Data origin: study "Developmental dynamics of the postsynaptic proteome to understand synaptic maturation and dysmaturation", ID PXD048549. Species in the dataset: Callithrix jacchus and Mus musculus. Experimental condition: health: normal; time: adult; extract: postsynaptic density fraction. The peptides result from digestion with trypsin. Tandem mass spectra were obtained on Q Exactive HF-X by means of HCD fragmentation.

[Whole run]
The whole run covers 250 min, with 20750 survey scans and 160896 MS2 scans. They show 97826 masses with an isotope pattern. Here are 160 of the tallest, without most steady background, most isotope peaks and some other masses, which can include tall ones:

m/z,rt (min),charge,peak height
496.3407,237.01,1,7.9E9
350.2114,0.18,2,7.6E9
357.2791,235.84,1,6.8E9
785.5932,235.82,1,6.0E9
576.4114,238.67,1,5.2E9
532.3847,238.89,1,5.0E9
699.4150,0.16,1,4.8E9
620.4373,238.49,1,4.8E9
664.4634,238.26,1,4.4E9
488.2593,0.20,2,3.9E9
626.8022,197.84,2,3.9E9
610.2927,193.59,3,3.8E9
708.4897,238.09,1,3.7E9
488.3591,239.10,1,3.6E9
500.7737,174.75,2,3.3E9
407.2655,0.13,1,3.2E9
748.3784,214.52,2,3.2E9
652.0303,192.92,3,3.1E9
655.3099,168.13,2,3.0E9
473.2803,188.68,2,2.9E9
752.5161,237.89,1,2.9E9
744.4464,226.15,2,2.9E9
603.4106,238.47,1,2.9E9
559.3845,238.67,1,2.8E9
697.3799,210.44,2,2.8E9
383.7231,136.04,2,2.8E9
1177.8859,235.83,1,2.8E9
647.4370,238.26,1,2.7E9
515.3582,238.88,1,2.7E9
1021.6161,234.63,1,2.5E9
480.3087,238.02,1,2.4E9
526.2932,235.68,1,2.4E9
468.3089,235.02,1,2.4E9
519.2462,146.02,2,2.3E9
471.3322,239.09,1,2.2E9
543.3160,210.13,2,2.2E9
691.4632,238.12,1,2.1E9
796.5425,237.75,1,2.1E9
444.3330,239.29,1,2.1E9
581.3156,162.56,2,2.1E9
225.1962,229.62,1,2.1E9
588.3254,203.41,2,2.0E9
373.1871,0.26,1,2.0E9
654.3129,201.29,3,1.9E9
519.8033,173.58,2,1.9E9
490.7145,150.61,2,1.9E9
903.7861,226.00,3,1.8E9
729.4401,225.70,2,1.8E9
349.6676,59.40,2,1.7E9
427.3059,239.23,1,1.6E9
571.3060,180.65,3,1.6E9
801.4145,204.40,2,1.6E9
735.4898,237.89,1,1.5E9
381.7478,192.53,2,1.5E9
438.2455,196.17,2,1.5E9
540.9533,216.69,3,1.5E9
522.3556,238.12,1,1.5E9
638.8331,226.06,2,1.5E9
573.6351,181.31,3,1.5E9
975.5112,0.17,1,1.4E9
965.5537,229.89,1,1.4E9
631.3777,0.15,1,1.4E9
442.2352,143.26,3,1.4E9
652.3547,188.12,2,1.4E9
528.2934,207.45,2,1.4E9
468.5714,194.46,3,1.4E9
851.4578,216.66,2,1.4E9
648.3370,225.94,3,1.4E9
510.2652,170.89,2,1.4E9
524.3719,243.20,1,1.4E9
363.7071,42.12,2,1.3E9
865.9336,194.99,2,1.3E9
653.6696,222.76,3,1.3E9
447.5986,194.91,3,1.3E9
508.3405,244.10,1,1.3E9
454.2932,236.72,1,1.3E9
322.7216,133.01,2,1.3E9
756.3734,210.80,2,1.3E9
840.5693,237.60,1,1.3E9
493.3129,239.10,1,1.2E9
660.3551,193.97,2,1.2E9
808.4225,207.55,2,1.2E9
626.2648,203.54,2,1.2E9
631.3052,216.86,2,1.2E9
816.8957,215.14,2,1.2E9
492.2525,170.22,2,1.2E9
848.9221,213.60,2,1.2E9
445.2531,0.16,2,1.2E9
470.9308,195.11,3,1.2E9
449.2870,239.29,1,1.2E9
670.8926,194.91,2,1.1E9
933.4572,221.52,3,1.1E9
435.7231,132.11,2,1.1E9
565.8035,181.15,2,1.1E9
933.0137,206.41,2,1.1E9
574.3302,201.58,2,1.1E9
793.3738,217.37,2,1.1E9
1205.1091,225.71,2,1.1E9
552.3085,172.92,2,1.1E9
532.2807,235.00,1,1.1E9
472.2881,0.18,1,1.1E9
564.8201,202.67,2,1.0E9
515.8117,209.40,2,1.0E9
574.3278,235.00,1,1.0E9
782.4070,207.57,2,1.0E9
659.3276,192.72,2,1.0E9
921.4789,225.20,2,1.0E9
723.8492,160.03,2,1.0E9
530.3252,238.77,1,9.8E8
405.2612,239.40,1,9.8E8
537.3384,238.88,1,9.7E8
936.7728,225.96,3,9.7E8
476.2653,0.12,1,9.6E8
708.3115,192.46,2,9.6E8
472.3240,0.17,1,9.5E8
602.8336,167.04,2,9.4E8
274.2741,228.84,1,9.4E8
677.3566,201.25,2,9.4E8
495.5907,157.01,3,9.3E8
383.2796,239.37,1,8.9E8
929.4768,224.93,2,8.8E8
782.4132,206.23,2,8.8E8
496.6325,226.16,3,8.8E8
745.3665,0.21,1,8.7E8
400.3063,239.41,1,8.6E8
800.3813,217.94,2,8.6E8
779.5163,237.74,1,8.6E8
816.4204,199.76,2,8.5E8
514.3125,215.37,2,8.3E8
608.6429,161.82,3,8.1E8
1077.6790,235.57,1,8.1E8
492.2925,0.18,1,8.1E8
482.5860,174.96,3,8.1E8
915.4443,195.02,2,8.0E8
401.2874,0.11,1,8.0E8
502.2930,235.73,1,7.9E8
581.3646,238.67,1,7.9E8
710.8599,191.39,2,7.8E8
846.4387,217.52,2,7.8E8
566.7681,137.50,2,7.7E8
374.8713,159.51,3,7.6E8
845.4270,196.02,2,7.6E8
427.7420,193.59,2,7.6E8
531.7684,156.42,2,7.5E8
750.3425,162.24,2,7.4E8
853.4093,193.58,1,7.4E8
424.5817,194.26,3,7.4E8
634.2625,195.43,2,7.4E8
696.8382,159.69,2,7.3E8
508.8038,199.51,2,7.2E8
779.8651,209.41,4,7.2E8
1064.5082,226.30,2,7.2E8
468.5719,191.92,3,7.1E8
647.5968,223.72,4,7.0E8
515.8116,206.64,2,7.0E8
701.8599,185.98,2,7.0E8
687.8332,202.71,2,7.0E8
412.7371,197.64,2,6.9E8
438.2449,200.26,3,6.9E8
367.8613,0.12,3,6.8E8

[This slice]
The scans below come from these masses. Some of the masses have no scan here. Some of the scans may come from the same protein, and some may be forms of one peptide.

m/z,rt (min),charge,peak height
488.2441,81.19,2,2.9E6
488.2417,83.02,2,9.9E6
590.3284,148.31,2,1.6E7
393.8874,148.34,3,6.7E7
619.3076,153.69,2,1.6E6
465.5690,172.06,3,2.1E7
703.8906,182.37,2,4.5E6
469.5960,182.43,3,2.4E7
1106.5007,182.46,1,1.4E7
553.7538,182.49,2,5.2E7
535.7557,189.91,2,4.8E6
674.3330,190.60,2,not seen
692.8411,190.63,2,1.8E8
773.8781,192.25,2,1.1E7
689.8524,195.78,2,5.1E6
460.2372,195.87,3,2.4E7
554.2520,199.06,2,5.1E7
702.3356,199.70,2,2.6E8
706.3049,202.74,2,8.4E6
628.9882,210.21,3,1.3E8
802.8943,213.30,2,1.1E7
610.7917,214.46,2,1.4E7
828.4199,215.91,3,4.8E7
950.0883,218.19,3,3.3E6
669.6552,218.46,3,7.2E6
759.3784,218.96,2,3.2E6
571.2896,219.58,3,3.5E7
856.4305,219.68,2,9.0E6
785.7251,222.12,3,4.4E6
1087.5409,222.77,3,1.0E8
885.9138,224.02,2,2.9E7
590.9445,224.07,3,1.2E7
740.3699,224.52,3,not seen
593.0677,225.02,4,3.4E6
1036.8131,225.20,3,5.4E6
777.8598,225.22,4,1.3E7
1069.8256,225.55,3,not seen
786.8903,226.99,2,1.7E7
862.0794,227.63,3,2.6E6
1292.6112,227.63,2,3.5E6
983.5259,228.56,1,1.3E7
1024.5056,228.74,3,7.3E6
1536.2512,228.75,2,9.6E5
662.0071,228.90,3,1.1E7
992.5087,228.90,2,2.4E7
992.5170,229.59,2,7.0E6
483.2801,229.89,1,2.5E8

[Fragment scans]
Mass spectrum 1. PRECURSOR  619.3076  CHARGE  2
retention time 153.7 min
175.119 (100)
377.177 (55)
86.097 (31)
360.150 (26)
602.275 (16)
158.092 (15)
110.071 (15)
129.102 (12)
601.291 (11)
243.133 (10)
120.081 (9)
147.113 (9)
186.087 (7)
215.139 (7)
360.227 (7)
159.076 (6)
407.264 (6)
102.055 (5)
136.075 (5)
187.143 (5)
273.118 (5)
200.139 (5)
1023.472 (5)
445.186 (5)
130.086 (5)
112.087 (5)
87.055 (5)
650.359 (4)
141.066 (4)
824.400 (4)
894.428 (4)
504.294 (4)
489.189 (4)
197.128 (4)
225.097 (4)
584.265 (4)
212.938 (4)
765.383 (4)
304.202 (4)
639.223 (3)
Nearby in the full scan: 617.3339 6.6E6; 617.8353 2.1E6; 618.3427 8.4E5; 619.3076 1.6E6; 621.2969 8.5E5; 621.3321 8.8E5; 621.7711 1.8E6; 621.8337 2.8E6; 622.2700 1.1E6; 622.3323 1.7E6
Putative IDs:
* ITEEDYQALR (prob. 0.99)
Fragment assignments: 86.097 imm. L/I, 102.055 imm. E, 112.087 imm. R-NH3, 136.075 imm. Y, 158.092 y(1)-NH3+, 175.119 y(1)+, 187.143 a(2)+, 197.128 b(2)-H2O+, 215.139 b(2)+, 650.359 y(5)+, 765.383 y(6)+, 894.428 y(7)+, 1023.472 y(8)+

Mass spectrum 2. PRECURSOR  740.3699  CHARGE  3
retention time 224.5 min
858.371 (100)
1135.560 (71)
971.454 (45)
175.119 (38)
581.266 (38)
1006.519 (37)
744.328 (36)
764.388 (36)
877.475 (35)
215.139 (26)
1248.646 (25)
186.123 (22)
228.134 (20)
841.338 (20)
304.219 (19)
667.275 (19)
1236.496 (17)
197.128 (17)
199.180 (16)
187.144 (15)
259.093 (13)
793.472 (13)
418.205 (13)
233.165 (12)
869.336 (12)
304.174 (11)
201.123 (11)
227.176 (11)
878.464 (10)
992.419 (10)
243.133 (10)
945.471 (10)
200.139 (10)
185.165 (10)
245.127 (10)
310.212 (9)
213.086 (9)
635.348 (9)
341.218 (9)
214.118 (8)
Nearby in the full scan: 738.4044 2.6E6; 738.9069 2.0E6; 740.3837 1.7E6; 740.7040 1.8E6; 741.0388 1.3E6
Putative IDs:
* IVVHADELEELINYYQDR (prob. 0.99)
Fragment assignments: 175.119 y(1)+, 185.165 a(2)+, 199.180 int LI-CO, 200.139 int IN-CO, 215.139 int EL-CO, 227.176 int LI, 228.134 int IN, 243.133 int EL, 259.093 int EE, 341.218 int LIN, 418.205 y(3)+, 581.266 y(4)+, 635.348 b(6)+, 744.328 y(5)+, 764.388 b(7)+, 841.338 y(6)-NH3+, 858.371 y(6)+, 877.475 b(8)+, 971.454 y(7)+, 1006.519 b(9)+, 1135.560 b(10)+, 1248.646 b(11)+

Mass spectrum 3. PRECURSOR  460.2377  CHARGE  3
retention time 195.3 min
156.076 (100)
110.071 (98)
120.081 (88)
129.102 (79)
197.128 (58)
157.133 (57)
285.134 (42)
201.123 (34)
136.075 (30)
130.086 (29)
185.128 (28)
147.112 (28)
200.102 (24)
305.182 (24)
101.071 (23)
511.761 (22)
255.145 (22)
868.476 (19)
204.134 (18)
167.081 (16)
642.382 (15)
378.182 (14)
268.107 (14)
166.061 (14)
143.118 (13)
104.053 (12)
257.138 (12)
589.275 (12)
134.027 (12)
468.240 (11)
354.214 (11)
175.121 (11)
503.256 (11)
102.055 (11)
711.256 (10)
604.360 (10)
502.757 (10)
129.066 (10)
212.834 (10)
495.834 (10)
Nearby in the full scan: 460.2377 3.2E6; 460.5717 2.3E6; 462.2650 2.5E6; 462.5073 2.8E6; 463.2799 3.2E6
Putative IDs:
* LAQMC[Carboxymethyl]GLHIVVH (prob. 0.99)
Fragment assignments: 101.071 imm. Q, 104.053 imm. M, 110.071 imm. H, 156.076 y(1)+, 157.133 a(2)+, 185.128 b(2)+, 255.145 y(2)+, 354.214 y(3)+, 468.240 y(8)++, 589.275 y(10)-NH3++, 604.360 y(5)+

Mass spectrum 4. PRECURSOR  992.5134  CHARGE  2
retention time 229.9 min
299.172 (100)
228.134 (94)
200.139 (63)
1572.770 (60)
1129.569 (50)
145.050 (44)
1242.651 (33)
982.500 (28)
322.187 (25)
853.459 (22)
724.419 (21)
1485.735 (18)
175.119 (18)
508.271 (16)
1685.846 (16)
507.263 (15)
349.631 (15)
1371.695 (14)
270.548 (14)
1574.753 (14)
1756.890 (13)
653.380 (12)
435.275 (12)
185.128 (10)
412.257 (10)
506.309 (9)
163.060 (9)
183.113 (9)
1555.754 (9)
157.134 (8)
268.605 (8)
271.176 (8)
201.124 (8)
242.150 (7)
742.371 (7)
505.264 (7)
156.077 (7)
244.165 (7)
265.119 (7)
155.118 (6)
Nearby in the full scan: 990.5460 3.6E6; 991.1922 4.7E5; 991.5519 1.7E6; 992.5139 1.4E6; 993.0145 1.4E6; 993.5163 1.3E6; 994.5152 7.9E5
Putative IDs:
* NIAISNELFEEAFAIFR (prob. 0.99)
Fragment assignments: 157.134 int IA-CO, 175.119 y(1)+, 183.113 int IS-H2O, 185.128 int IA, 200.139 a(2)+, 201.124 int IS, 228.134 b(2)+, 271.176 a(3)+, 299.172 b(3)+, 322.187 y(2)+, 412.257 b(4)+, 435.275 y(3)+, 506.309 y(4)+, 653.380 y(5)+, 724.419 y(6)+, 742.371 b(7)+, 853.459 y(7)+, 982.500 y(8)+, 1129.569 y(9)+, 1242.651 y(10)+, 1371.695 y(11)+, 1485.735 y(12)+, 1555.754 y(13)-NH3+, 1572.770 y(13)+, 1685.846 y(14)+, 1756.890 y(15)+

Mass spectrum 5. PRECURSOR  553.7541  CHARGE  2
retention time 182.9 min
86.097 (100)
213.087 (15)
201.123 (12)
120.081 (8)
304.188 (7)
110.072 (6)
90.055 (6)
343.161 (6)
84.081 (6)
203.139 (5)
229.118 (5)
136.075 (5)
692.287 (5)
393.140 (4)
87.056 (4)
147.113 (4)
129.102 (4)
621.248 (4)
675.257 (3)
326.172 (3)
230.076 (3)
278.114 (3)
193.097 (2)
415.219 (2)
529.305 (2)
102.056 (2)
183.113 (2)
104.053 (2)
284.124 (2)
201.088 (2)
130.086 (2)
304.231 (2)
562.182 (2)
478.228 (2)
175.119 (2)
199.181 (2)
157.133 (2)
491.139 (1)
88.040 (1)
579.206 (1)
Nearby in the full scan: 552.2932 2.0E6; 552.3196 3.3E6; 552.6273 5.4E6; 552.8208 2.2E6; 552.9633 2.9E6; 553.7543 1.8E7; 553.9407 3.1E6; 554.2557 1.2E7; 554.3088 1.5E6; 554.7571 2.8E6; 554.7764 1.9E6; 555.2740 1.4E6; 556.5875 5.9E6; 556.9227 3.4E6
Putative IDs:
* LDNYDAPDIA (prob. 0.99)
Fragment assignments: 86.097 imm. L/I, 87.056 imm. N, 88.040 imm. D, 90.055 y(1)+, 136.075 imm. Y, 201.123 a(2)+, 203.139 y(2)+, 213.087 int PD, 229.118 b(2)+, 230.076 int DN, 278.114 int NY, 284.124 int DAP, 326.172 int PDI, 343.161 b(3)+, 393.140 int DNY, 415.219 y(4)+, 621.248 b(5)+, 675.257 b(6)-NH3+, 692.287 b(6)+

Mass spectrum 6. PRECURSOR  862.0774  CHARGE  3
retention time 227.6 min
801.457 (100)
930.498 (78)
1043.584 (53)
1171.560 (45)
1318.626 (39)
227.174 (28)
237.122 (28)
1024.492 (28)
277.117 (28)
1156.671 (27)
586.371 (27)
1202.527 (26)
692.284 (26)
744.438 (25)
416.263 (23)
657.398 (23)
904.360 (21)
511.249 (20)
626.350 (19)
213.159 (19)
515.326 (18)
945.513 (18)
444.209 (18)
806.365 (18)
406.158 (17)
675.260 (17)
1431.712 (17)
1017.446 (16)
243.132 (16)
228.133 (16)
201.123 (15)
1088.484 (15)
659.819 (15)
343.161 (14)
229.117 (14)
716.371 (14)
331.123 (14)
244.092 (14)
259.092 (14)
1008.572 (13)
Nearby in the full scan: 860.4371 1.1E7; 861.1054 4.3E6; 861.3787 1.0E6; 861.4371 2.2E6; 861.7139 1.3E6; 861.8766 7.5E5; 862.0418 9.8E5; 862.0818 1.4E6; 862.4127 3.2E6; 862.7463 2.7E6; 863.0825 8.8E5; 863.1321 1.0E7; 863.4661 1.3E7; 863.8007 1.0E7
Against scan 5, this peptide measures about 1477.72 Da heavier. Shared peaks include scan 5's b(2)+, b(3)+ and b(6)+.
Putative IDs:
* LDNYDAPDIANIAISNELFEEAF (prob. 0.90)
Fragment assignments: 201.123 a(2)+, 229.117 b(2)+, 237.122 y(2)+, 343.161 b(3)+, 675.260 b(6)-NH3+, 692.284 b(6)+, 904.360 b(8)+, 1017.446 b(9)+, 1088.484 b(10)+, 1202.527 b(11)+

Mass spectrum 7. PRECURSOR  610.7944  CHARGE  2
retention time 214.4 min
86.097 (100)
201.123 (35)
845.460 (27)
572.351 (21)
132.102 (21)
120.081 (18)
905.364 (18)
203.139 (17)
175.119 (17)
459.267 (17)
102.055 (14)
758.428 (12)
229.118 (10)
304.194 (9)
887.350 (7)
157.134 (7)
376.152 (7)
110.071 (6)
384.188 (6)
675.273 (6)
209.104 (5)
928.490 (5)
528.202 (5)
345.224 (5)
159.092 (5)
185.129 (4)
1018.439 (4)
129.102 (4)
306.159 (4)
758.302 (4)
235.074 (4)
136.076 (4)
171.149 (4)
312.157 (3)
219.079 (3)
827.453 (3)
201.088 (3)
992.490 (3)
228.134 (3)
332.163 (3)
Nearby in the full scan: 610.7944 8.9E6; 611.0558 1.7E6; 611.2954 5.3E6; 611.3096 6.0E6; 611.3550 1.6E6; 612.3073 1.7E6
Putative IDs:
* AHMGMFTELAI (prob. 0.99)
Fragment assignments: 86.097 imm. L/I, 102.055 imm. E, 110.071 imm. H, 120.081 imm. F, 132.102 y(1)+, 185.129 y(2)-H2O+, 203.139 y(2)+, 209.104 b(2)+, 528.202 b(5)+, 675.273 b(6)+, 758.302 b(7)-H2O+, 887.350 b(8)-H2O+, 905.364 b(8)+, 1018.439 b(9)+

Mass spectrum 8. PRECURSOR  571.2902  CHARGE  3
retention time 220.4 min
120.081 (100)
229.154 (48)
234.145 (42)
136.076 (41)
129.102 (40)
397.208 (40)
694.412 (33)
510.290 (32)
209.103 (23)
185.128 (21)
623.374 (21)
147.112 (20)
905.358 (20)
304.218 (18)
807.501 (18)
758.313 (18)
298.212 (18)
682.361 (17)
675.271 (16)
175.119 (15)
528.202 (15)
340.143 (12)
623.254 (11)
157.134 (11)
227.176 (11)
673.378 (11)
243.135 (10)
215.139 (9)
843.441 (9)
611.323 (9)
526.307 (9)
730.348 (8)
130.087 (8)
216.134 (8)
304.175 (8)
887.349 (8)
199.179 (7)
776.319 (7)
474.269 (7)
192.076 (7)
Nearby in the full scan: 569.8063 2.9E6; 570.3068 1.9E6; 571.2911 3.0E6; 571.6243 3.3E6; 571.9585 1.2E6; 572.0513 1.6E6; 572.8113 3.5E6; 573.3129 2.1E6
Compared with scan 7, the neutral mass is about 491.27 Da heavier. Recurring here: that scan's b(2)+, b(5)+, b(6)+ and b(8)+. Moved by the same mass: that scan's y(1)+ to 623.374 (y(5)+ here), y(2)+ to 694.412 (y(6)+ here).
Putative IDs:
* AHMGMFTELAILYSK (prob. 0.99)
Fragment assignments: 120.081 imm. F, 129.102 y(1)-H2O+, 130.087 y(1)-NH3+, 136.076 imm. Y, 147.112 y(1)+, 157.134 int LA-CO, 185.128 int LA, 199.179 int IL-CO, 209.103 b(2)+, 215.139 int EL-CO, 216.134 y(2)-H2O+, 227.176 int IL, 234.145 y(2)+, 243.135 int EL, 298.212 int LAI, 340.143 b(3)+, 397.208 y(3)+, 510.290 y(4)+, 528.202 b(5)+, 623.374 y(5)+, 675.271 b(6)+, 694.412 y(6)+, 758.313 b(7)-H2O+, 776.319 b(7)+, 807.501 y(7)+, 887.349 b(8)-H2O+, 905.358 b(8)+

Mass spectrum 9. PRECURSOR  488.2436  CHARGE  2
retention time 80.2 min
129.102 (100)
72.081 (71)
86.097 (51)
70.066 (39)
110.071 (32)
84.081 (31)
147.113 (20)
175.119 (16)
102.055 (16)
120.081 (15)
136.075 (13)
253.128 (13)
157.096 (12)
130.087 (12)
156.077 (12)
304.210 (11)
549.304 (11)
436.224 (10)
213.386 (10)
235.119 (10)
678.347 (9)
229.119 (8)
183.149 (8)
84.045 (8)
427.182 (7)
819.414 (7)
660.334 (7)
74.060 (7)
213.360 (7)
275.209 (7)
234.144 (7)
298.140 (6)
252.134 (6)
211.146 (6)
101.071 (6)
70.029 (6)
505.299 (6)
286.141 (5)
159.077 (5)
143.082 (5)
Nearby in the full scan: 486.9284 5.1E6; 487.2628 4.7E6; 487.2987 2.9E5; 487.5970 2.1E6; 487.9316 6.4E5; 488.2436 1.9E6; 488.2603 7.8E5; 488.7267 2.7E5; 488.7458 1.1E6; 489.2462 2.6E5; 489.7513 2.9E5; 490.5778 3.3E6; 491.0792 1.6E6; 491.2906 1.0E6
Putative IDs:
* [Gln->pyro-Glu]-QSVELC[Carboxymethyl]KK (prob. 0.99)
Fragment assignments: 72.081 imm. V, 84.045 a(1)+, 84.081 imm. K-NH3, 86.097 imm. L/I, 101.071 imm. Q, 102.055 imm. E, 129.102 y(1)-H2O+, 130.087 y(1)-NH3+, 147.113 y(1)+, 275.209 y(2)+, 298.140 b(3)+, 427.182 b(4)+, 436.224 y(3)+, 549.304 y(4)+, 660.334 y(5)-H2O+, 678.347 y(5)+

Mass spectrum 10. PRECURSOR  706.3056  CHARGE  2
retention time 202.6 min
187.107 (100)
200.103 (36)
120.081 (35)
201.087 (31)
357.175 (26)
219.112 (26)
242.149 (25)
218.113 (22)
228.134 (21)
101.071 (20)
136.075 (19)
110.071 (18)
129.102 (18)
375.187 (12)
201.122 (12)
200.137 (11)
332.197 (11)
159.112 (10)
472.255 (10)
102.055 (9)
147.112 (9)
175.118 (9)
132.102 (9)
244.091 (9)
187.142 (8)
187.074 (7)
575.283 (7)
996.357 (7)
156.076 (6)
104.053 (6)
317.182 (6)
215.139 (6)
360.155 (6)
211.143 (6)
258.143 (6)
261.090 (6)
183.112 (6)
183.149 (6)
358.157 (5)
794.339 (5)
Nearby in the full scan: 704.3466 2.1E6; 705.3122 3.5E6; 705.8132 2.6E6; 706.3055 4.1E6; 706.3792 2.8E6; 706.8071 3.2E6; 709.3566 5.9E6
Putative IDs:
* ADDPSSYMEVVQA (prob. 0.85)
Fragment assignments: 101.071 imm. Q, 102.055 imm. E, 104.053 imm. M, 136.075 imm. Y, 187.074 b(2)+, 200.103 y(2)-H2O+, 201.087 y(2)-NH3+, 218.113 y(2)+, 317.182 y(3)+, 996.357 b(9)+

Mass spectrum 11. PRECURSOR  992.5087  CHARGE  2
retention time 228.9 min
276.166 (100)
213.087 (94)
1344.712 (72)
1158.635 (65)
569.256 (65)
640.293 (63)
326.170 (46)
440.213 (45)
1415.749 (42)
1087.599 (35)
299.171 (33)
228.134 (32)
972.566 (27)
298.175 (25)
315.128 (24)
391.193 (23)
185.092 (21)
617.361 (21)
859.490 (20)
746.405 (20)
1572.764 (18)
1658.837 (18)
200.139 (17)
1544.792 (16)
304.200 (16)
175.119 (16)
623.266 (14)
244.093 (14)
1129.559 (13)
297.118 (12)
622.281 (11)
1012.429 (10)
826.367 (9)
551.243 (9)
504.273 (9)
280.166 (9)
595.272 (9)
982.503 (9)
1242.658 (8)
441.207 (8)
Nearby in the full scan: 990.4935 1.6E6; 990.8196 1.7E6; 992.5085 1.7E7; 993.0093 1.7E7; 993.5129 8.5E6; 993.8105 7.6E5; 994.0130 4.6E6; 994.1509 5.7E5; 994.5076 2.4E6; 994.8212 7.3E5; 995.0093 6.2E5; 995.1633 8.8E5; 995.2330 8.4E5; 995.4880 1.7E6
Same precursor as scan 4. Recurring here: scan 4's b(2)+, b(3)+, y(1)+, y(8)+, y(9)+, y(10)+ and y(13)+.
Putative IDs:
* NIAISNELFEEAFAIFR (prob. 0.85)
Fragment assignments: 175.119 y(1)+, 200.139 a(2)+, 228.134 b(2)+, 299.171 b(3)+, 982.503 y(8)+, 1129.559 y(9)+, 1242.658 y(10)+, 1572.764 y(13)+

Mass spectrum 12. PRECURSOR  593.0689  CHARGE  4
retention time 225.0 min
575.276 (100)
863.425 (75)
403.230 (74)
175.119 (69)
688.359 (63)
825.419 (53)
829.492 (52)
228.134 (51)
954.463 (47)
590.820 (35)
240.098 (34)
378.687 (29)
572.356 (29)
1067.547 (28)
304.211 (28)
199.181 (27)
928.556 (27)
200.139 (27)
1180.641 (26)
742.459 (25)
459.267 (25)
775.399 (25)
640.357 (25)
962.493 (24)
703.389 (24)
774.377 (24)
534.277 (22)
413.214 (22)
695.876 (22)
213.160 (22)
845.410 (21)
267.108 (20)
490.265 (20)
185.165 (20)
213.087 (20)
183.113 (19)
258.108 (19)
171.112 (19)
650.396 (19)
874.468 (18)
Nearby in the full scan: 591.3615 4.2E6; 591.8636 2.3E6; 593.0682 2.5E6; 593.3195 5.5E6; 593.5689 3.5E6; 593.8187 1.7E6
Putative IDs:
* KFDVNTSAVQVLIEHIGN[Deamidated]LDR (prob. 0.98)
Fragment assignments: 171.112 int AV, 175.119 y(1)+, 185.165 int VL-CO, 200.139 int VQ-CO, 213.160 int VL, 228.134 int VQ, 267.108 int EH, 403.230 y(3)+, 413.214 y(7)++, 490.265 b(4)+, 534.277 y(9)++, 575.276 y(5)+, 590.820 y(10)++, 640.357 y(11)++, 688.359 y(6)+, 695.876 y(12)-NH3++, 774.377 b(7)-H2O+, 825.419 y(7)+, 845.410 b(8)-H2O+, 863.425 b(8)+, 874.468 y(16)-H2O++, 954.463 y(8)+, 962.493 b(9)+, 1067.547 y(9)+, 1180.641 y(10)+

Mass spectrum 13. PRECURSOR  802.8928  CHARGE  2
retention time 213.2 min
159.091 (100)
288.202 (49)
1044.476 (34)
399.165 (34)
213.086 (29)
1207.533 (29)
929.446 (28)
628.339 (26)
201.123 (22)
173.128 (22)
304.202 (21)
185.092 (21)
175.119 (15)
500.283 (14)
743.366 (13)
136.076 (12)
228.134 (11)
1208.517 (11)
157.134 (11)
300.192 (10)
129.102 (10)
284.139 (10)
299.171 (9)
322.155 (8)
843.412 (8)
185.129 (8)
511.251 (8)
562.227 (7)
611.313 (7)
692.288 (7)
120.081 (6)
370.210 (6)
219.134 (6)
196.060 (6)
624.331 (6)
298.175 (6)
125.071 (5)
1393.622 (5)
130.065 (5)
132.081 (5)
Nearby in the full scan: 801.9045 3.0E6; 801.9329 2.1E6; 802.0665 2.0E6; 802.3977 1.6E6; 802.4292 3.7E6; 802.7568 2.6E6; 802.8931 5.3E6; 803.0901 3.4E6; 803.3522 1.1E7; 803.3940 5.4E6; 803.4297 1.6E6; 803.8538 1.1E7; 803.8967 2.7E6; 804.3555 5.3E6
Putative IDs:
* LDNYDAPDIANIAIS (prob. 0.60)
Fragment assignments: 136.076 imm. Y, 201.123 a(2)+, 219.134 y(2)+, 692.288 b(6)+

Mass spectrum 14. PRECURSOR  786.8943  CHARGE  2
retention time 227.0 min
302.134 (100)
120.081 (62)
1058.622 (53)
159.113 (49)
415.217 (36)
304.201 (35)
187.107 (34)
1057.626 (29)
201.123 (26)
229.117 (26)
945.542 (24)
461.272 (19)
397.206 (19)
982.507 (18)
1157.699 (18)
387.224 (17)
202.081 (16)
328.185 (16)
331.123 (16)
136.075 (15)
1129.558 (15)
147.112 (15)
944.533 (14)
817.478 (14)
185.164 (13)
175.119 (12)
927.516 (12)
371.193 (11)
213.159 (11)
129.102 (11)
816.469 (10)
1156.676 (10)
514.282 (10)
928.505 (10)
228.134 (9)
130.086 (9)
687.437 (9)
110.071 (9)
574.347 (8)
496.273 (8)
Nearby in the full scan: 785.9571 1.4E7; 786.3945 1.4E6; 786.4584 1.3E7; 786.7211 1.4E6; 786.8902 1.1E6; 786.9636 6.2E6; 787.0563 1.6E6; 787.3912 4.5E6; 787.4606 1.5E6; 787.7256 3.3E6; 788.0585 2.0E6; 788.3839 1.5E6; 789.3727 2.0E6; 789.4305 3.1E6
Against scan 11, this peptide measures about 411.23 Da lighter. The peaks in common include that scan's y(1)+, y(8)+ and y(9)+.
Putative IDs:
* SNELFEEAFAIFR (prob. 0.55)
Fragment assignments: 120.081 imm. F, 175.119 y(1)+, 202.081 b(2)+, 331.123 b(3)+, 982.507 y(8)+, 1129.558 y(9)+

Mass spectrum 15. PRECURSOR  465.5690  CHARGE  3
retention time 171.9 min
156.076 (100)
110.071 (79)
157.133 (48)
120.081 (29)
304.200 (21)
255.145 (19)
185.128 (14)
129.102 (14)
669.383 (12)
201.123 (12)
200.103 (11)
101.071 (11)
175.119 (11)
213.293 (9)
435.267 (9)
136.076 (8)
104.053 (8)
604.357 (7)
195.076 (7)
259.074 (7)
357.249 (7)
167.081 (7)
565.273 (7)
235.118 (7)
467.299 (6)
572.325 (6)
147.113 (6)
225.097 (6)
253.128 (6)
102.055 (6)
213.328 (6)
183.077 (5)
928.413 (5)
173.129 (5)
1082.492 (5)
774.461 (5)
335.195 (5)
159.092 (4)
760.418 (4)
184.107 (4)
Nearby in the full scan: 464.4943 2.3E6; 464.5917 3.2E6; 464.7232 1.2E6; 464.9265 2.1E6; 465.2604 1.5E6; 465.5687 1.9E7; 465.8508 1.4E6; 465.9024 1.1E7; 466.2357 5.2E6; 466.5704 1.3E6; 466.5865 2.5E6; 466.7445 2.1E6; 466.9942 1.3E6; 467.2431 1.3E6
Compared with scan 3, the neutral mass is about 15.99 Da heavier. Shared peaks include scan 3's b(2)+, y(1)+, y(2)+ and y(5)+.
Putative IDs:
* LAQM[Oxidation]C[Carboxymethyl]GLHIVVH (prob. 0.99)
Fragment assignments: 101.071 imm. Q, 104.053 imm. M, 110.071 imm. H, 156.076 y(1)+, 157.133 a(2)+, 185.128 b(2)+, 200.103 int AQ, 255.145 y(2)+, 467.299 y(4)+, 604.357 y(5)+, 774.461 y(7)+

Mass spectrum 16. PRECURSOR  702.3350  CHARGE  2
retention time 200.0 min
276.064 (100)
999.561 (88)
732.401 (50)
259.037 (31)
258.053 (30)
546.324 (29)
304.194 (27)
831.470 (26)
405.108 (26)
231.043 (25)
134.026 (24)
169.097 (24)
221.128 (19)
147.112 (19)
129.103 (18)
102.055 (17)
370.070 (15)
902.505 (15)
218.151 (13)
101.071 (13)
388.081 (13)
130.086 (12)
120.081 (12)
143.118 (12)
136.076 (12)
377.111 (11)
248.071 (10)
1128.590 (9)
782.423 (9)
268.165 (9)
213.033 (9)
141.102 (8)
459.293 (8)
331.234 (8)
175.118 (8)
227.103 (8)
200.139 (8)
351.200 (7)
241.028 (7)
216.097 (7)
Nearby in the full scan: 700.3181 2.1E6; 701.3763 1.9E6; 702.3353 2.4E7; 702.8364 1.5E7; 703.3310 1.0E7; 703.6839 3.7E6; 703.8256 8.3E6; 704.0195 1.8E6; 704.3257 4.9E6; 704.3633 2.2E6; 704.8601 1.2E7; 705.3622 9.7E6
Putative IDs:
* C[Carboxymethyl]NEPAVWSQLAK (prob. 0.99)
Fragment assignments: 101.071 imm. Q, 102.055 imm. E, 129.103 y(1)-H2O+, 130.086 y(1)-NH3+, 134.026 a(1)+, 141.102 int PA-CO, 147.112 y(1)+, 169.097 int PA, 200.139 y(2)-H2O+, 216.097 int SQ, 218.151 y(2)+, 227.103 int EP, 248.071 a(2)+, 258.053 b(2)-H2O+, 259.037 b(2)-NH3+, 268.165 int PAV, 276.064 b(2)+, 331.234 y(3)+, 377.111 a(3)+, 388.081 b(3)-NH3+, 405.108 b(3)+, 459.293 y(4)+, 546.324 y(5)+, 732.401 y(6)+, 831.470 y(7)+, 902.505 y(8)+, 999.561 y(9)+, 1128.590 y(10)+

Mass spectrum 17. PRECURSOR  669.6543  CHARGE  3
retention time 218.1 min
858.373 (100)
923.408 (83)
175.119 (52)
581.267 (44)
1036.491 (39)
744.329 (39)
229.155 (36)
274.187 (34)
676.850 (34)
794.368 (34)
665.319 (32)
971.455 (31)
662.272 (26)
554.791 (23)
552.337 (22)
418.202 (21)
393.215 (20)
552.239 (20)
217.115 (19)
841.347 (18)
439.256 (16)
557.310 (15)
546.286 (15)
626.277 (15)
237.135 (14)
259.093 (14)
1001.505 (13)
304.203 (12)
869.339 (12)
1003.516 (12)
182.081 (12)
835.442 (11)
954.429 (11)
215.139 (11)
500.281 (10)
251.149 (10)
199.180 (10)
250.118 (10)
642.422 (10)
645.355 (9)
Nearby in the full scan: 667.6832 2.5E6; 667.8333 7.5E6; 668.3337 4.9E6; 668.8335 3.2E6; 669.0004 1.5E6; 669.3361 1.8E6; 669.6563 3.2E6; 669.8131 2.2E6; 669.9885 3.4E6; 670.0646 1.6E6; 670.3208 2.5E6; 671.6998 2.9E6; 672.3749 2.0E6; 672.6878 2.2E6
Compared with scan 2, this peptide measures about 212.15 Da lighter. Recurring here: that scan's y(1)+, y(3)+, y(4)+, y(5)+, y(6)+ and y(7)+. Moved by the same mass: that scan's b(7)+ to 552.239 (b(5)+ here), b(8)+ to 665.319 (b(6)+ here), b(9)+ to 794.368 (b(7)+ here), b(10)+ to 923.408 (b(8)+ here), b(11)+ to 1036.491 (b(9)+ here).
Putative IDs:
* VHADELEELINYYQDR (prob. 0.99)
Fragment assignments: 175.119 y(1)+, 237.135 b(2)+, 259.093 int EE, 418.202 y(3)+, 552.239 b(5)+, 581.267 y(4)+, 665.319 b(6)+, 744.329 y(5)+, 794.368 b(7)+, 841.347 y(6)-NH3+, 858.373 y(6)+, 923.408 b(8)+, 971.455 y(7)+, 1036.491 b(9)+

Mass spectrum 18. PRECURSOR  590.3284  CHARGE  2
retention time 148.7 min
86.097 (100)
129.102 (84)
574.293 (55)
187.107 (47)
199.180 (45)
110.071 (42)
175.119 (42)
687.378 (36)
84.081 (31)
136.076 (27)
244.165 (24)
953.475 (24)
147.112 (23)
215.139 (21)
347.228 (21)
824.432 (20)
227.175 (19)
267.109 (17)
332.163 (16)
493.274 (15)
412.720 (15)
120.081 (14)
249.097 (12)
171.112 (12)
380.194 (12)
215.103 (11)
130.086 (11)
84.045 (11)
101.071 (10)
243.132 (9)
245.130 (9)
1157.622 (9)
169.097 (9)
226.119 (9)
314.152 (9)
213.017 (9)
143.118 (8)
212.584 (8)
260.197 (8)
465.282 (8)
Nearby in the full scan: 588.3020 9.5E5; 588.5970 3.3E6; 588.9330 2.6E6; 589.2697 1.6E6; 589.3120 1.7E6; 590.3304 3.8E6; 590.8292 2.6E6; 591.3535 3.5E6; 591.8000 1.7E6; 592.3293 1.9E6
Putative IDs:
* LIEHIGNLDR (prob. 0.99)
Fragment assignments: 84.045 imm. E-H2O, 86.097 imm. L/I, 110.071 imm. H, 143.118 int IG-CO, 171.112 int IG, 175.119 y(1)+, 199.180 a(2)+, 215.139 int IE-CO, 227.175 b(2)+, 243.132 int IE, 249.097 int EH-H2O, 267.109 int EH, 380.194 int IEH, 412.720 y(7)++, 465.282 a(4)+, 493.274 b(4)+, 574.293 y(5)+, 687.378 y(6)+, 824.432 y(7)+, 953.475 y(8)+

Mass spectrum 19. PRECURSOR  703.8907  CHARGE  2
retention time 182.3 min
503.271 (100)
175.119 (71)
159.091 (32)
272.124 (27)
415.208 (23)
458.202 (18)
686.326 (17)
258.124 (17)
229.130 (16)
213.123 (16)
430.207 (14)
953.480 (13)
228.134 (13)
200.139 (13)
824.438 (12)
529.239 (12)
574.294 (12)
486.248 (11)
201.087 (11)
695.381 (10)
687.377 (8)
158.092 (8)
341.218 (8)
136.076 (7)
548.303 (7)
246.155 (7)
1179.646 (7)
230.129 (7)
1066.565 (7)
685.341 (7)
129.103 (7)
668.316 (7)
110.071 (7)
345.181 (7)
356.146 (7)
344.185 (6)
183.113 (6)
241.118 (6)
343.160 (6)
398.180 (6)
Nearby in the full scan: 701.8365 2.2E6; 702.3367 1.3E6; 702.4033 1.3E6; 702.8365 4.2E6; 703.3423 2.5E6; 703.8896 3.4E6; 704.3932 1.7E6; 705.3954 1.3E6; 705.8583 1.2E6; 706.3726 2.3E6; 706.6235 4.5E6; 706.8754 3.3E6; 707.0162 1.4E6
Against scan 18, this peptide measures about 227.12 Da heavier. Recurring here: scan 18's y(1)+, y(5)+, y(6)+, y(7)+ and y(8)+.
Putative IDs:
* QVLIEHIGNLDR (prob. 0.99)
Fragment assignments: 110.071 imm. H, 158.092 y(1)-NH3+, 175.119 y(1)+, 200.139 a(2)+, 228.134 b(2)+, 341.218 b(3)+, 343.160 int NLD, 574.294 y(5)+, 687.377 y(6)+, 695.381 prec-NH3++, 824.438 y(7)+, 953.480 y(8)+, 1066.565 y(9)+, 1179.646 y(10)+

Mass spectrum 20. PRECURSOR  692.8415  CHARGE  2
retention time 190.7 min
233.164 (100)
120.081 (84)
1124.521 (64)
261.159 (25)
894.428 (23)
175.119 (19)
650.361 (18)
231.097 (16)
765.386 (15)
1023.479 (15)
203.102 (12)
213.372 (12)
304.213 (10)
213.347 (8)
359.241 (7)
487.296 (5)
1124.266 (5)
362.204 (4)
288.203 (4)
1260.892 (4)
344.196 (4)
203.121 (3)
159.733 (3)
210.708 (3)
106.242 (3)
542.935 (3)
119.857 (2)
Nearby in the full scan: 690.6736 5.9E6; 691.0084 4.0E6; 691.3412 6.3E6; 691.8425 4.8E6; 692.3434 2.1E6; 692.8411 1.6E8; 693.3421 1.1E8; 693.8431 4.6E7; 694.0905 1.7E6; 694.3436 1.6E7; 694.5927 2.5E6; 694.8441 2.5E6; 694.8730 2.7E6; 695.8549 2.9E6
Against scan 1, this peptide measures about 147.07 Da heavier. Recurring here: that scan's y(1)+, y(5)+, y(6)+, y(7)+ and y(8)+. Shifted by that mass: scan 1's b(2)+ to 362.204 (b(3)+ here).
Putative IDs:
* FITEEDYQALR (prob. 0.99)
Fragment assignments: 120.081 imm. F, 175.119 y(1)+, 203.102 int TE-CO, 231.097 int TE, 233.164 a(2)+, 261.159 b(2)+, 288.203 y(2)+, 344.196 b(3)-H2O+, 359.241 y(3)+, 362.204 b(3)+, 487.296 y(4)+, 650.361 y(5)+, 765.386 y(6)+, 894.428 y(7)+, 1023.479 y(8)+, 1124.521 y(9)+

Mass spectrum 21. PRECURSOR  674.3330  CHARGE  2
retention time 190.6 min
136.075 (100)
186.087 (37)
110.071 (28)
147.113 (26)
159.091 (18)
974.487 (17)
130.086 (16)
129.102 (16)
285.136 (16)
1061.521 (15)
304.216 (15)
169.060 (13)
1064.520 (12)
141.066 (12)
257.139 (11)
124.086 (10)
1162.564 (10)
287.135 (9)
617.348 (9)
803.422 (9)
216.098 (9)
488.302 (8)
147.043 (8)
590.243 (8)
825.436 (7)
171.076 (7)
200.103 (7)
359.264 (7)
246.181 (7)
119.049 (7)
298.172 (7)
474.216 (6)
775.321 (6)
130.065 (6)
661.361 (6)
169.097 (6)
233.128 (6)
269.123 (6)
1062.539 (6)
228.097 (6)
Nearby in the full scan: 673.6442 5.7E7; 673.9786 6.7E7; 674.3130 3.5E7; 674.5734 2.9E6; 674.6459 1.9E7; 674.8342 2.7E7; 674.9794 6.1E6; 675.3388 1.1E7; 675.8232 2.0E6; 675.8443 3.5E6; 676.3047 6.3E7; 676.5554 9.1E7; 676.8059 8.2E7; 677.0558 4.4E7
Putative IDs:
* ANTSGNWEELVK (prob. 0.99)
Fragment assignments: 129.102 y(1)-H2O+, 130.086 y(1)-NH3+, 147.113 y(1)+, 159.091 imm. W, 169.060 b(2)-NH3+, 186.087 b(2)+, 246.181 y(2)+, 269.123 b(3)-H2O+, 287.135 b(3)+, 359.264 y(3)+, 488.302 y(4)+, 617.348 y(5)+, 803.422 y(6)+, 974.487 y(8)+, 1061.521 y(9)+, 1162.564 y(10)+

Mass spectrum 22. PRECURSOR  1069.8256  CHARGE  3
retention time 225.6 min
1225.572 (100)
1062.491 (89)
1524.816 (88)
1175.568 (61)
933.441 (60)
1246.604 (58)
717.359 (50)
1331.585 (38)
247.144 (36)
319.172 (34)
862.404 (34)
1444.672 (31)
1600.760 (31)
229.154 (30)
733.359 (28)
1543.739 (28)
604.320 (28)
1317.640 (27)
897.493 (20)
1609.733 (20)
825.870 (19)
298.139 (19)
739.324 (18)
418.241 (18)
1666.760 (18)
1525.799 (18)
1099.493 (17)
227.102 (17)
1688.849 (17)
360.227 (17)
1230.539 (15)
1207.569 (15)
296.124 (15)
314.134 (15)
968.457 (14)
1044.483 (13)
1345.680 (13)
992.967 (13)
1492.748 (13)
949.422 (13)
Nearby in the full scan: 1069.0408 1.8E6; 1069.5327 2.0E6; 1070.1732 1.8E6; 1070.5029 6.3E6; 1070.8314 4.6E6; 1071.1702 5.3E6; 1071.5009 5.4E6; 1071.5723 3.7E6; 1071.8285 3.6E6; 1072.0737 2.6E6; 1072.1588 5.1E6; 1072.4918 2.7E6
Putative IDs:
* VFLYDKYEEYDNAIITMMNHPTDAWK (prob. 0.90)
Fragment assignments: 247.144 b(2)+, 360.227 b(3)+, 717.359 y(6)+, 825.870 b(13)++, 968.457 y(8)+, 1099.493 y(9)+, 1230.539 y(10)+, 1331.585 y(11)+, 1444.672 y(12)+

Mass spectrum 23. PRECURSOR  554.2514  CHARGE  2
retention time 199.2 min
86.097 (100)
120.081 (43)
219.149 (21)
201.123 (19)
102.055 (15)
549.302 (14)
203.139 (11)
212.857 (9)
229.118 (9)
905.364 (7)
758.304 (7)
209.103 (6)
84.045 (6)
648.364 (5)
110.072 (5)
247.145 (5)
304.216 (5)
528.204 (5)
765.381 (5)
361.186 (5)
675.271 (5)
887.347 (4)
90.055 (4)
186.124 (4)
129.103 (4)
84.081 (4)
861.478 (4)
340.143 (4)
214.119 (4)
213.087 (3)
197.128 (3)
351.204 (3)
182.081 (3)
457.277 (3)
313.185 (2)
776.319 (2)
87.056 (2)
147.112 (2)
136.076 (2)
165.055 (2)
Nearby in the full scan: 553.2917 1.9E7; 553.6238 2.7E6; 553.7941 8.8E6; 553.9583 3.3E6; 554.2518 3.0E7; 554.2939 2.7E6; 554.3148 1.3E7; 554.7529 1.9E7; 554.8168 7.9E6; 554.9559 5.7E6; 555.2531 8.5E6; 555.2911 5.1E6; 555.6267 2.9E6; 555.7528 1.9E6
Relative to scan 7, this peptide measures about 113.09 Da lighter. The peaks in common include scan 7's b(2)+, b(5)+, b(6)+ and b(8)+. Moved by the same mass: that scan's y(2)+ to 90.055 (y(1)+ here).
Putative IDs:
* AHMGMFTELA (prob. 0.99)
Fragment assignments: 84.045 imm. E-H2O, 86.097 imm. L/I, 90.055 y(1)+, 102.055 imm. E, 110.072 imm. H, 120.081 imm. F, 203.139 y(2)+, 209.103 b(2)+, 340.143 b(3)+, 528.204 b(5)+, 675.271 b(6)+, 758.304 b(7)-H2O+, 776.319 b(7)+, 887.347 b(8)-H2O+, 905.364 b(8)+

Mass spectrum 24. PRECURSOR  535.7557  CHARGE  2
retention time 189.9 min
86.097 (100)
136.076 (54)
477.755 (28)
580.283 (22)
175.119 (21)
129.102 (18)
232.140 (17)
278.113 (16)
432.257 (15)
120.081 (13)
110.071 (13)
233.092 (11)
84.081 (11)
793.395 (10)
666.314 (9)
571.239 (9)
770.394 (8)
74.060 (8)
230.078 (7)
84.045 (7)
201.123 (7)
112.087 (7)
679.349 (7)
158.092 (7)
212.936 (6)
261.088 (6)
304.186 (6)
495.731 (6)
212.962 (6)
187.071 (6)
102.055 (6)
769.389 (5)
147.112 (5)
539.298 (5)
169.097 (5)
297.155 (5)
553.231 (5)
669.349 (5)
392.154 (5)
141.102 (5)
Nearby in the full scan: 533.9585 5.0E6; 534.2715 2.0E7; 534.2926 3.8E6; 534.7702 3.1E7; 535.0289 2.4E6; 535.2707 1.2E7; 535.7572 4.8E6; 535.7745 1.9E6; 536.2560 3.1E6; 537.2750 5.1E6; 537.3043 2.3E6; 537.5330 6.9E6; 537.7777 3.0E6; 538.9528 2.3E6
Putative IDs:
* YNNVSNFGR (prob. 0.99)
Fragment assignments: 112.087 imm. R-NH3, 120.081 imm. F, 136.076 imm. Y, 158.092 y(1)-NH3+, 175.119 y(1)+, 232.140 y(2)+, 261.088 b(2)-NH3+, 278.113 b(2)+, 392.154 b(3)+, 580.283 y(5)+, 679.349 y(6)+, 793.395 y(7)+

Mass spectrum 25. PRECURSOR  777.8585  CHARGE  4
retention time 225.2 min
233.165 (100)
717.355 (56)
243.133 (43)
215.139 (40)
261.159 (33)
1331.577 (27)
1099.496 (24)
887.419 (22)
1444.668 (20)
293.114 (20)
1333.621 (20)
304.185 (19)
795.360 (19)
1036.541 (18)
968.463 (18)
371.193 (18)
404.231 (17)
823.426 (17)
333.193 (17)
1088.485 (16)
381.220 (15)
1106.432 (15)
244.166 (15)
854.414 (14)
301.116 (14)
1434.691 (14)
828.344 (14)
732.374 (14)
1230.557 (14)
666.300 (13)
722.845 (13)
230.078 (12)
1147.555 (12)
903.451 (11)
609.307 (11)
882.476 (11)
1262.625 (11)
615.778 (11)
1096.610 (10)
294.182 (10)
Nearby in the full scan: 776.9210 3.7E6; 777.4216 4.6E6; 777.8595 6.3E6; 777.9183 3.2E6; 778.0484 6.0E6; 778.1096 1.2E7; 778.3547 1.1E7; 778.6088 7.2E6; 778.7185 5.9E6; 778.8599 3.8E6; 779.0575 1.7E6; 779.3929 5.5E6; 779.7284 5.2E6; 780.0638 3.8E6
Compared with scan 22, this peptide measures about 99.05 Da lighter. The peaks in common include scan 22's y(6)+, y(8)+, y(9)+, y(10)+, y(11)+ and y(12)+.
Putative IDs:
* FLYDKYEEYDNAIITMMNHPTDAWK (prob. 0.90)
Fragment assignments: 215.139 int IT, 230.078 int DN, 233.165 a(2)+, 261.159 b(2)+, 293.114 int YE, 301.116 int DNA, 333.193 y(2)+, 404.231 y(3)+, 615.778 y(10)++, 666.300 y(11)++, 717.355 y(6)+, 722.845 y(12)++, 854.414 y(7)+, 968.463 y(8)+, 1088.485 b(8)+, 1099.496 y(9)+, 1230.557 y(10)+, 1331.577 y(11)+, 1444.668 y(12)+

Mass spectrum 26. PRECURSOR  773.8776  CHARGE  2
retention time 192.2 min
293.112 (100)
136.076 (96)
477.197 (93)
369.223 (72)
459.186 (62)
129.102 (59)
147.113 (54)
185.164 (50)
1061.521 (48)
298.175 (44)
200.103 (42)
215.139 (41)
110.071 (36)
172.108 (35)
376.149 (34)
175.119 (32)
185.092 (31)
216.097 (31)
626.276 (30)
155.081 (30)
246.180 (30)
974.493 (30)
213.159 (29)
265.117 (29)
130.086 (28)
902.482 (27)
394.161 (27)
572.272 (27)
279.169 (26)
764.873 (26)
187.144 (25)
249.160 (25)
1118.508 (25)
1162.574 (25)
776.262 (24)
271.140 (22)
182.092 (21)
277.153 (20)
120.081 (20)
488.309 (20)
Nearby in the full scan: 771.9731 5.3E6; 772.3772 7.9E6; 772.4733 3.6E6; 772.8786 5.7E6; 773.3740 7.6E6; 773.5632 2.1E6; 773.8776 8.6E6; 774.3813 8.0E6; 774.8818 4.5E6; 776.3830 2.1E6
Compared with scan 21, this peptide measures about 199.09 Da heavier. Shared peaks include scan 21's y(1)+, y(2)+, y(4)+, y(8)+, y(9)+ and y(10)+.
Putative IDs:
* QAANTSGNWEELVK (prob. 0.99)
Fragment assignments: 129.102 y(1)-H2O+, 130.086 y(1)-NH3+, 147.113 y(1)+, 172.108 a(2)+, 182.092 b(2)-H2O+, 200.103 b(2)+, 246.180 y(2)+, 271.140 b(3)+, 488.309 y(4)+, 764.873 prec-H2O++, 974.493 y(8)+, 1061.521 y(9)+, 1162.574 y(10)+

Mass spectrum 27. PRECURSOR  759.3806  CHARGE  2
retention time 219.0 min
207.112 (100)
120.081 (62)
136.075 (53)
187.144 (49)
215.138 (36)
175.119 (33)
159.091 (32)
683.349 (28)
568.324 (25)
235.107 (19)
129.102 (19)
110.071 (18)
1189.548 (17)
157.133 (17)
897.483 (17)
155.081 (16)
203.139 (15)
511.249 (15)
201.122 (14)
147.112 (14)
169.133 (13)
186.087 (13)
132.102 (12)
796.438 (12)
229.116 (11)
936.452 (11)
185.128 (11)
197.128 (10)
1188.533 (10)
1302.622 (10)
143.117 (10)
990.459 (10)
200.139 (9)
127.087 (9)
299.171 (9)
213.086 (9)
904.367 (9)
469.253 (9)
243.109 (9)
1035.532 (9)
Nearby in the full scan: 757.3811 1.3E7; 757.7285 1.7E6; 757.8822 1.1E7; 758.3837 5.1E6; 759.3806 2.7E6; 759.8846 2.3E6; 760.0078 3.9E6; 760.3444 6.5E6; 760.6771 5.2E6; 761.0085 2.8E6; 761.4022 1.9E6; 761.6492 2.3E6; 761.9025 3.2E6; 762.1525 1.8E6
Putative IDs:
* LDNYDAPDIANIAI (prob. 0.75)
Fragment assignments: 132.102 y(1)+, 136.075 imm. Y, 185.128 y(2)-H2O+, 201.122 a(2)+, 203.139 y(2)+, 229.116 b(2)+, 904.367 b(8)+

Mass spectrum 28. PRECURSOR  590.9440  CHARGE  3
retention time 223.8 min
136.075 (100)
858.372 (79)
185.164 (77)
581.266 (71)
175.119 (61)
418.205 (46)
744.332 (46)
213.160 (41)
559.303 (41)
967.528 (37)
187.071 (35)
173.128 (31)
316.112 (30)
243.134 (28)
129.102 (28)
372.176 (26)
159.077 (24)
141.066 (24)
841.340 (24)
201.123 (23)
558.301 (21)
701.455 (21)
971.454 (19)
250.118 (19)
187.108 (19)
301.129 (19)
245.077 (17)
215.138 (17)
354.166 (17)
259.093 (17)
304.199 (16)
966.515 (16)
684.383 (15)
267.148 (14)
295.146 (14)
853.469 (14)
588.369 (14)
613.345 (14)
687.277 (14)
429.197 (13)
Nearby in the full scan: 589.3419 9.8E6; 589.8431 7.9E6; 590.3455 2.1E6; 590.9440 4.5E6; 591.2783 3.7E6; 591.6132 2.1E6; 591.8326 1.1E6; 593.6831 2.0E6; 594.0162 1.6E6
Against scan 17, this peptide measures about 236.13 Da lighter. The peaks in common include scan 17's y(1)+, y(3)+, y(4)+, y(5)+, y(6)+ and y(7)+. Shifted by that mass: that scan's b(5)+ to 316.112 (b(3)+ here), b(6)+ to 429.197 (b(4)+ here), b(8)+ to 687.277 (b(6)+ here).
Putative IDs:
* ADELEELINYYQDR (prob. 0.99)
Fragment assignments: 136.075 imm. Y, 159.077 a(2)+, 175.119 y(1)+, 187.071 b(2)+, 215.138 int EL-CO, 243.134 int EL, 245.077 int DE, 259.093 int EE, 316.112 b(3)+, 354.166 int ELE-H2O, 372.176 int ELE, 418.205 y(3)+, 429.197 b(4)+, 581.266 y(4)+, 687.277 b(6)+, 744.332 y(5)+, 841.340 y(6)-NH3+, 858.372 y(6)+, 971.454 y(7)+

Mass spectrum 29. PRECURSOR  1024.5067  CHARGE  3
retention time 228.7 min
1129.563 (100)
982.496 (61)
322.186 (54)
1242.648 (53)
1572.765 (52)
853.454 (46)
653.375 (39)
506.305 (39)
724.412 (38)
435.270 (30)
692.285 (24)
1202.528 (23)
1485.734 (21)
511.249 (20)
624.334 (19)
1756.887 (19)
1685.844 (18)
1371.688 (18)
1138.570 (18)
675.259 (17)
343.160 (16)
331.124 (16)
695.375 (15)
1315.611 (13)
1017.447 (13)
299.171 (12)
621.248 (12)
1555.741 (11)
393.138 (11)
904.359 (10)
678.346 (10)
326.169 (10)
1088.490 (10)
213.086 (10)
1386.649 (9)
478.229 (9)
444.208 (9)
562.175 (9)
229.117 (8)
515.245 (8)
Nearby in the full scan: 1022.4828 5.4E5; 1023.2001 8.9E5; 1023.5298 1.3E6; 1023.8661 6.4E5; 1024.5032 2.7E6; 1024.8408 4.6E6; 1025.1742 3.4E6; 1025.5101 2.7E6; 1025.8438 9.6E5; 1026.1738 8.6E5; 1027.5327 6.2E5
Relative to scan 6, the neutral mass is about 487.29 Da heavier. Recurring here: that scan's b(2)+, b(3)+, b(6)+, b(8)+, b(9)+, b(10)+ and b(11)+. Moved by the same mass: scan 6's y(2)+ to 724.412 (y(6)+ here).
Putative IDs:
* LDNYDAPDIANIAISNELFEEAFAIFR (prob. 0.99)
Fragment assignments: 213.086 int PD, 229.117 b(2)+, 299.171 int IAN, 322.186 y(2)+, 326.169 int PDI, 331.124 int SNE, 343.160 b(3)+, 393.138 int DNY, 435.270 y(3)+, 444.208 int ISNE, 506.305 y(4)+, 511.249 int PDIAN, 621.248 b(5)+, 624.334 int PDIANI, 653.375 y(5)+, 675.259 b(6)-NH3+, 692.285 b(6)+, 724.412 y(6)+, 853.454 y(7)+, 904.359 b(8)+, 982.496 y(8)+, 1017.447 b(9)+, 1088.490 b(10)+, 1129.563 y(9)+, 1202.528 b(11)+, 1242.648 y(10)+, 1315.611 b(12)+, 1371.688 y(11)+, 1386.649 b(13)+, 1485.734 y(12)+, 1555.741 y(13)-NH3+, 1572.765 y(13)+, 1685.844 y(14)+, 1756.887 y(15)+

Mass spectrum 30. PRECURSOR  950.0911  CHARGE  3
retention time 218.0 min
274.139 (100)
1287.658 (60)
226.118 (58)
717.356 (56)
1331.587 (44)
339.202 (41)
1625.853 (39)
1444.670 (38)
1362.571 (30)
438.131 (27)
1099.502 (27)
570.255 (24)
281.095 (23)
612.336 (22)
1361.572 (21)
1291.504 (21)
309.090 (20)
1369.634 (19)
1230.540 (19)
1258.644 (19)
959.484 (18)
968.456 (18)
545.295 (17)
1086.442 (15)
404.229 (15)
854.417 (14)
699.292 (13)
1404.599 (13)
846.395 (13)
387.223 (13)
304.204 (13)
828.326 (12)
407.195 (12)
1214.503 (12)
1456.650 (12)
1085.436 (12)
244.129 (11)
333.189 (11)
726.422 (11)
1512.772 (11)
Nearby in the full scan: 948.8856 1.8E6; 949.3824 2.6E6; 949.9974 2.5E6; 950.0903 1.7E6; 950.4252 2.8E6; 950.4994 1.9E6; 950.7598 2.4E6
Against scan 25, the neutral mass is about 260.15 Da lighter. Recurring here: that scan's y(3)+, y(6)+, y(7)+, y(8)+, y(9)+, y(10)+, y(11)+ and y(12)+.
Putative IDs:
* YDKYEEYDNAIITMMNHPTDAWK (prob. 0.99)
Fragment assignments: 333.189 y(2)+, 404.229 y(3)+, 407.195 b(3)+, 570.255 b(4)+, 699.292 b(5)+, 717.356 y(6)+, 854.417 y(7)+, 968.456 y(8)+, 1099.502 y(9)+, 1214.503 b(20)-NH3++, 1230.540 y(10)+, 1291.504 b(10)+, 1331.587 y(11)+, 1404.599 b(11)+, 1444.670 y(12)+

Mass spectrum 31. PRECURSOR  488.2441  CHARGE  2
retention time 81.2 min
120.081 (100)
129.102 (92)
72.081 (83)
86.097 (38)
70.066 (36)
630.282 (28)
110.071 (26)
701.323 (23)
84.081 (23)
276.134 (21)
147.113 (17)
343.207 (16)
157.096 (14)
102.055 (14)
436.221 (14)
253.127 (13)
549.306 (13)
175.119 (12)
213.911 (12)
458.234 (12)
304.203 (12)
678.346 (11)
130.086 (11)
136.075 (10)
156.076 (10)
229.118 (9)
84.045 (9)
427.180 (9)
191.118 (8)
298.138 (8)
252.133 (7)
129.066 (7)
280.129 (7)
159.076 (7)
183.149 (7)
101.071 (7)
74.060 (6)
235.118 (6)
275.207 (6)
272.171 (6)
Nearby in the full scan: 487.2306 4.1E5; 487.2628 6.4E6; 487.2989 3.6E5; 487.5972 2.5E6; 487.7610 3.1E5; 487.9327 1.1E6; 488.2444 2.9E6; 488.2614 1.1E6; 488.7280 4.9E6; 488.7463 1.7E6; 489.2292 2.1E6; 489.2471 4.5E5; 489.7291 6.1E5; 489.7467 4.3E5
Same precursor as scan 9. Shared peaks include that scan's b(3)+, b(4)+, y(1)+, y(2)+, y(3)+, y(4)+ and y(5)+.
Putative IDs:
* [Gln->pyro-Glu]-QSVELC[Carboxymethyl]KK (prob. 0.99)
Fragment assignments: 72.081 imm. V, 84.045 a(1)+, 84.081 imm. K-NH3, 86.097 imm. L/I, 101.071 imm. Q, 102.055 imm. E, 129.102 y(1)-H2O+, 130.086 y(1)-NH3+, 147.113 y(1)+, 275.207 y(2)+, 280.129 b(3)-H2O+, 298.138 b(3)+, 427.180 b(4)+, 436.221 y(3)+, 549.306 y(4)+, 678.346 y(5)+

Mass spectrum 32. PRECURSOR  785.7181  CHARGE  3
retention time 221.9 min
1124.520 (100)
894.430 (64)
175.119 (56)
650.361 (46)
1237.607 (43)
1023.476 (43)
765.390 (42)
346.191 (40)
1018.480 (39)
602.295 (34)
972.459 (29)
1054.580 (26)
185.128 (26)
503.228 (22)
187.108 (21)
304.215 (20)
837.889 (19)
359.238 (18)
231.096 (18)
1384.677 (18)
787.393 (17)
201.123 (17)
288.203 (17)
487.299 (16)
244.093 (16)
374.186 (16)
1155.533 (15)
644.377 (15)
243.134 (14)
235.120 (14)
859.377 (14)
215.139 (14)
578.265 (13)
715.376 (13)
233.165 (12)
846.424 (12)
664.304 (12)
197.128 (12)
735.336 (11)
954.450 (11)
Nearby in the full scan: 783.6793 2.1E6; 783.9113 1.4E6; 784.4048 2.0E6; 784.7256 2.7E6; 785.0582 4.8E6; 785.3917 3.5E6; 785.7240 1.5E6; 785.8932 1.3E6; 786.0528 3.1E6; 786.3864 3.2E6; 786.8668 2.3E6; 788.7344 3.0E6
Against scan 20, this peptide measures about 970.46 Da heavier. The peaks in common include that scan's y(2)+, y(3)+, y(4)+, y(5)+, y(6)+, y(7)+, y(8)+ and y(9)+.
Putative IDs:
* SVNESLNNLFITEEDYQALR (prob. 0.99)
Fragment assignments: 175.119 y(1)+, 185.128 int AL, 187.108 b(2)+, 197.128 int IT-H2O, 201.123 int SL, 215.139 int IT, 231.096 int TE, 244.093 int NE, 288.203 y(2)+, 359.238 y(3)+, 487.299 y(4)+, 650.361 y(5)+, 765.390 y(6)+, 894.430 y(7)+, 954.450 b(9)-NH3+, 1023.476 y(8)+, 1124.520 y(9)+, 1237.607 y(10)+, 1384.677 y(11)+

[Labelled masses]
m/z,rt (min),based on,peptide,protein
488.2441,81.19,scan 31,[Gln->pyro-Glu]-QSVELC[Carboxymethyl]KK,CLTC
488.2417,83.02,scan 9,[Gln->pyro-Glu]-QSVELC[Carboxymethyl]KK,CLTC
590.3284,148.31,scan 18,LIEHIGNLDR,CLTC
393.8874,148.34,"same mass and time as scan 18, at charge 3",LIEHIGNLDR,CLTC
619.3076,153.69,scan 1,ITEEDYQALR,CLTC
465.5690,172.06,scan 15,LAQM[Oxidation]C[Carboxymethyl]GLHIVVH,CLTC
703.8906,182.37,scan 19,QVLIEHIGNLDR,CLTC
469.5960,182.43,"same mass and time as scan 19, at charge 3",QVLIEHIGNLDR,CLTC
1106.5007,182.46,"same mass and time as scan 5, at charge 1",LDNYDAPDIA,CLTC
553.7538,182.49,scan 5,LDNYDAPDIA,CLTC
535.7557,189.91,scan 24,YNNVSNFGR,CLTC
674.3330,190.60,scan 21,ANTSGNWEELVK,CLTC
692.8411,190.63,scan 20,FITEEDYQALR,CLTC
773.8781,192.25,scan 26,QAANTSGNWEELVK,CLTC
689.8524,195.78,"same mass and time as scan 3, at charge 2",LAQMC[Carboxymethyl]GLHIVVH,CLTC
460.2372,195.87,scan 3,LAQMC[Carboxymethyl]GLHIVVH,CLTC
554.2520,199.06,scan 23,AHMGMFTELA,CLTC
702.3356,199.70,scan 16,C[Carboxymethyl]NEPAVWSQLAK,CLTC
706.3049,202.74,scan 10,ADDPSSYMEVVQA,CLTC
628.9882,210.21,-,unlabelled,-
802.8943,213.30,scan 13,LDNYDAPDIANIAIS (uncertain),"CLTC, if the peptide is right"
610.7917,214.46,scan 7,AHMGMFTELAI,CLTC
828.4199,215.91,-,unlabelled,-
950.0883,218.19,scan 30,YDKYEEYDNAIITMMNHPTDAWK,CLTC
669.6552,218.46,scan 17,VHADELEELINYYQDR,CLTC
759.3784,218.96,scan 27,LDNYDAPDIANIAI (uncertain),"CLTC, if the peptide is right"
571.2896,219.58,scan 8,AHMGMFTELAILYSK,CLTC
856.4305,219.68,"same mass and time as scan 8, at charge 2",AHMGMFTELAILYSK,CLTC
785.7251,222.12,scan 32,SVNESLNNLFITEEDYQALR,CLTC
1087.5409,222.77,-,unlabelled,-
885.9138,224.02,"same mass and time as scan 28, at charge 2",ADELEELINYYQDR,CLTC
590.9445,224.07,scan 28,ADELEELINYYQDR,CLTC
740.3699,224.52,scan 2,IVVHADELEELINYYQDR,CLTC
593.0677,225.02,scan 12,KFDVNTSAVQVLIEHIGN[Deamidated]LDR,CLTC
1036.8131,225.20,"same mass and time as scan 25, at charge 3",FLYDKYEEYDNAIITMMNHPTDAWK,CLTC
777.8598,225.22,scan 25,FLYDKYEEYDNAIITMMNHPTDAWK,CLTC
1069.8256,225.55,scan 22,VFLYDKYEEYDNAIITMMNHPTDAWK,CLTC
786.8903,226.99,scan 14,SNELFEEAFAIFR (uncertain),"CLTC, if the peptide is right"
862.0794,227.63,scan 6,LDNYDAPDIANIAISNELFEEAF,CLTC
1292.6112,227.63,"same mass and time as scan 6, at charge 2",LDNYDAPDIANIAISNELFEEAF,CLTC
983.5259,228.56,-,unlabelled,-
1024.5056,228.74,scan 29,LDNYDAPDIANIAISNELFEEAFAIFR,CLTC
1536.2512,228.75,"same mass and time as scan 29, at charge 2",LDNYDAPDIANIAISNELFEEAFAIFR,CLTC
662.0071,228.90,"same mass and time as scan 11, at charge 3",NIAISNELFEEAFAIFR,CLTC
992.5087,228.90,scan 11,NIAISNELFEEAFAIFR,CLTC
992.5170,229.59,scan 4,NIAISNELFEEAFAIFR,CLTC
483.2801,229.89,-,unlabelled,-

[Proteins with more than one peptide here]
- Scans 1, 2, 3, 4, 5, 6, 7, 8, 9, 10, 11, 12, 15, 16, 17, 18, 19, 20, 21, 22, 23, 24, 25, 26, 28, 29, 30, 31 and 32: 26 peptides of Clathrin heavy chain (CLTC, A0A8I4A0I6). These scans cover residues 1051-1098, 1106-1117, 1135-1159, 1222-1230, 1272-1297, 1316-1330, 1366-1391, 1466-1485 and 1527-1534 of its 1686 residues. Scans 13, 14 and 27 may belong here too.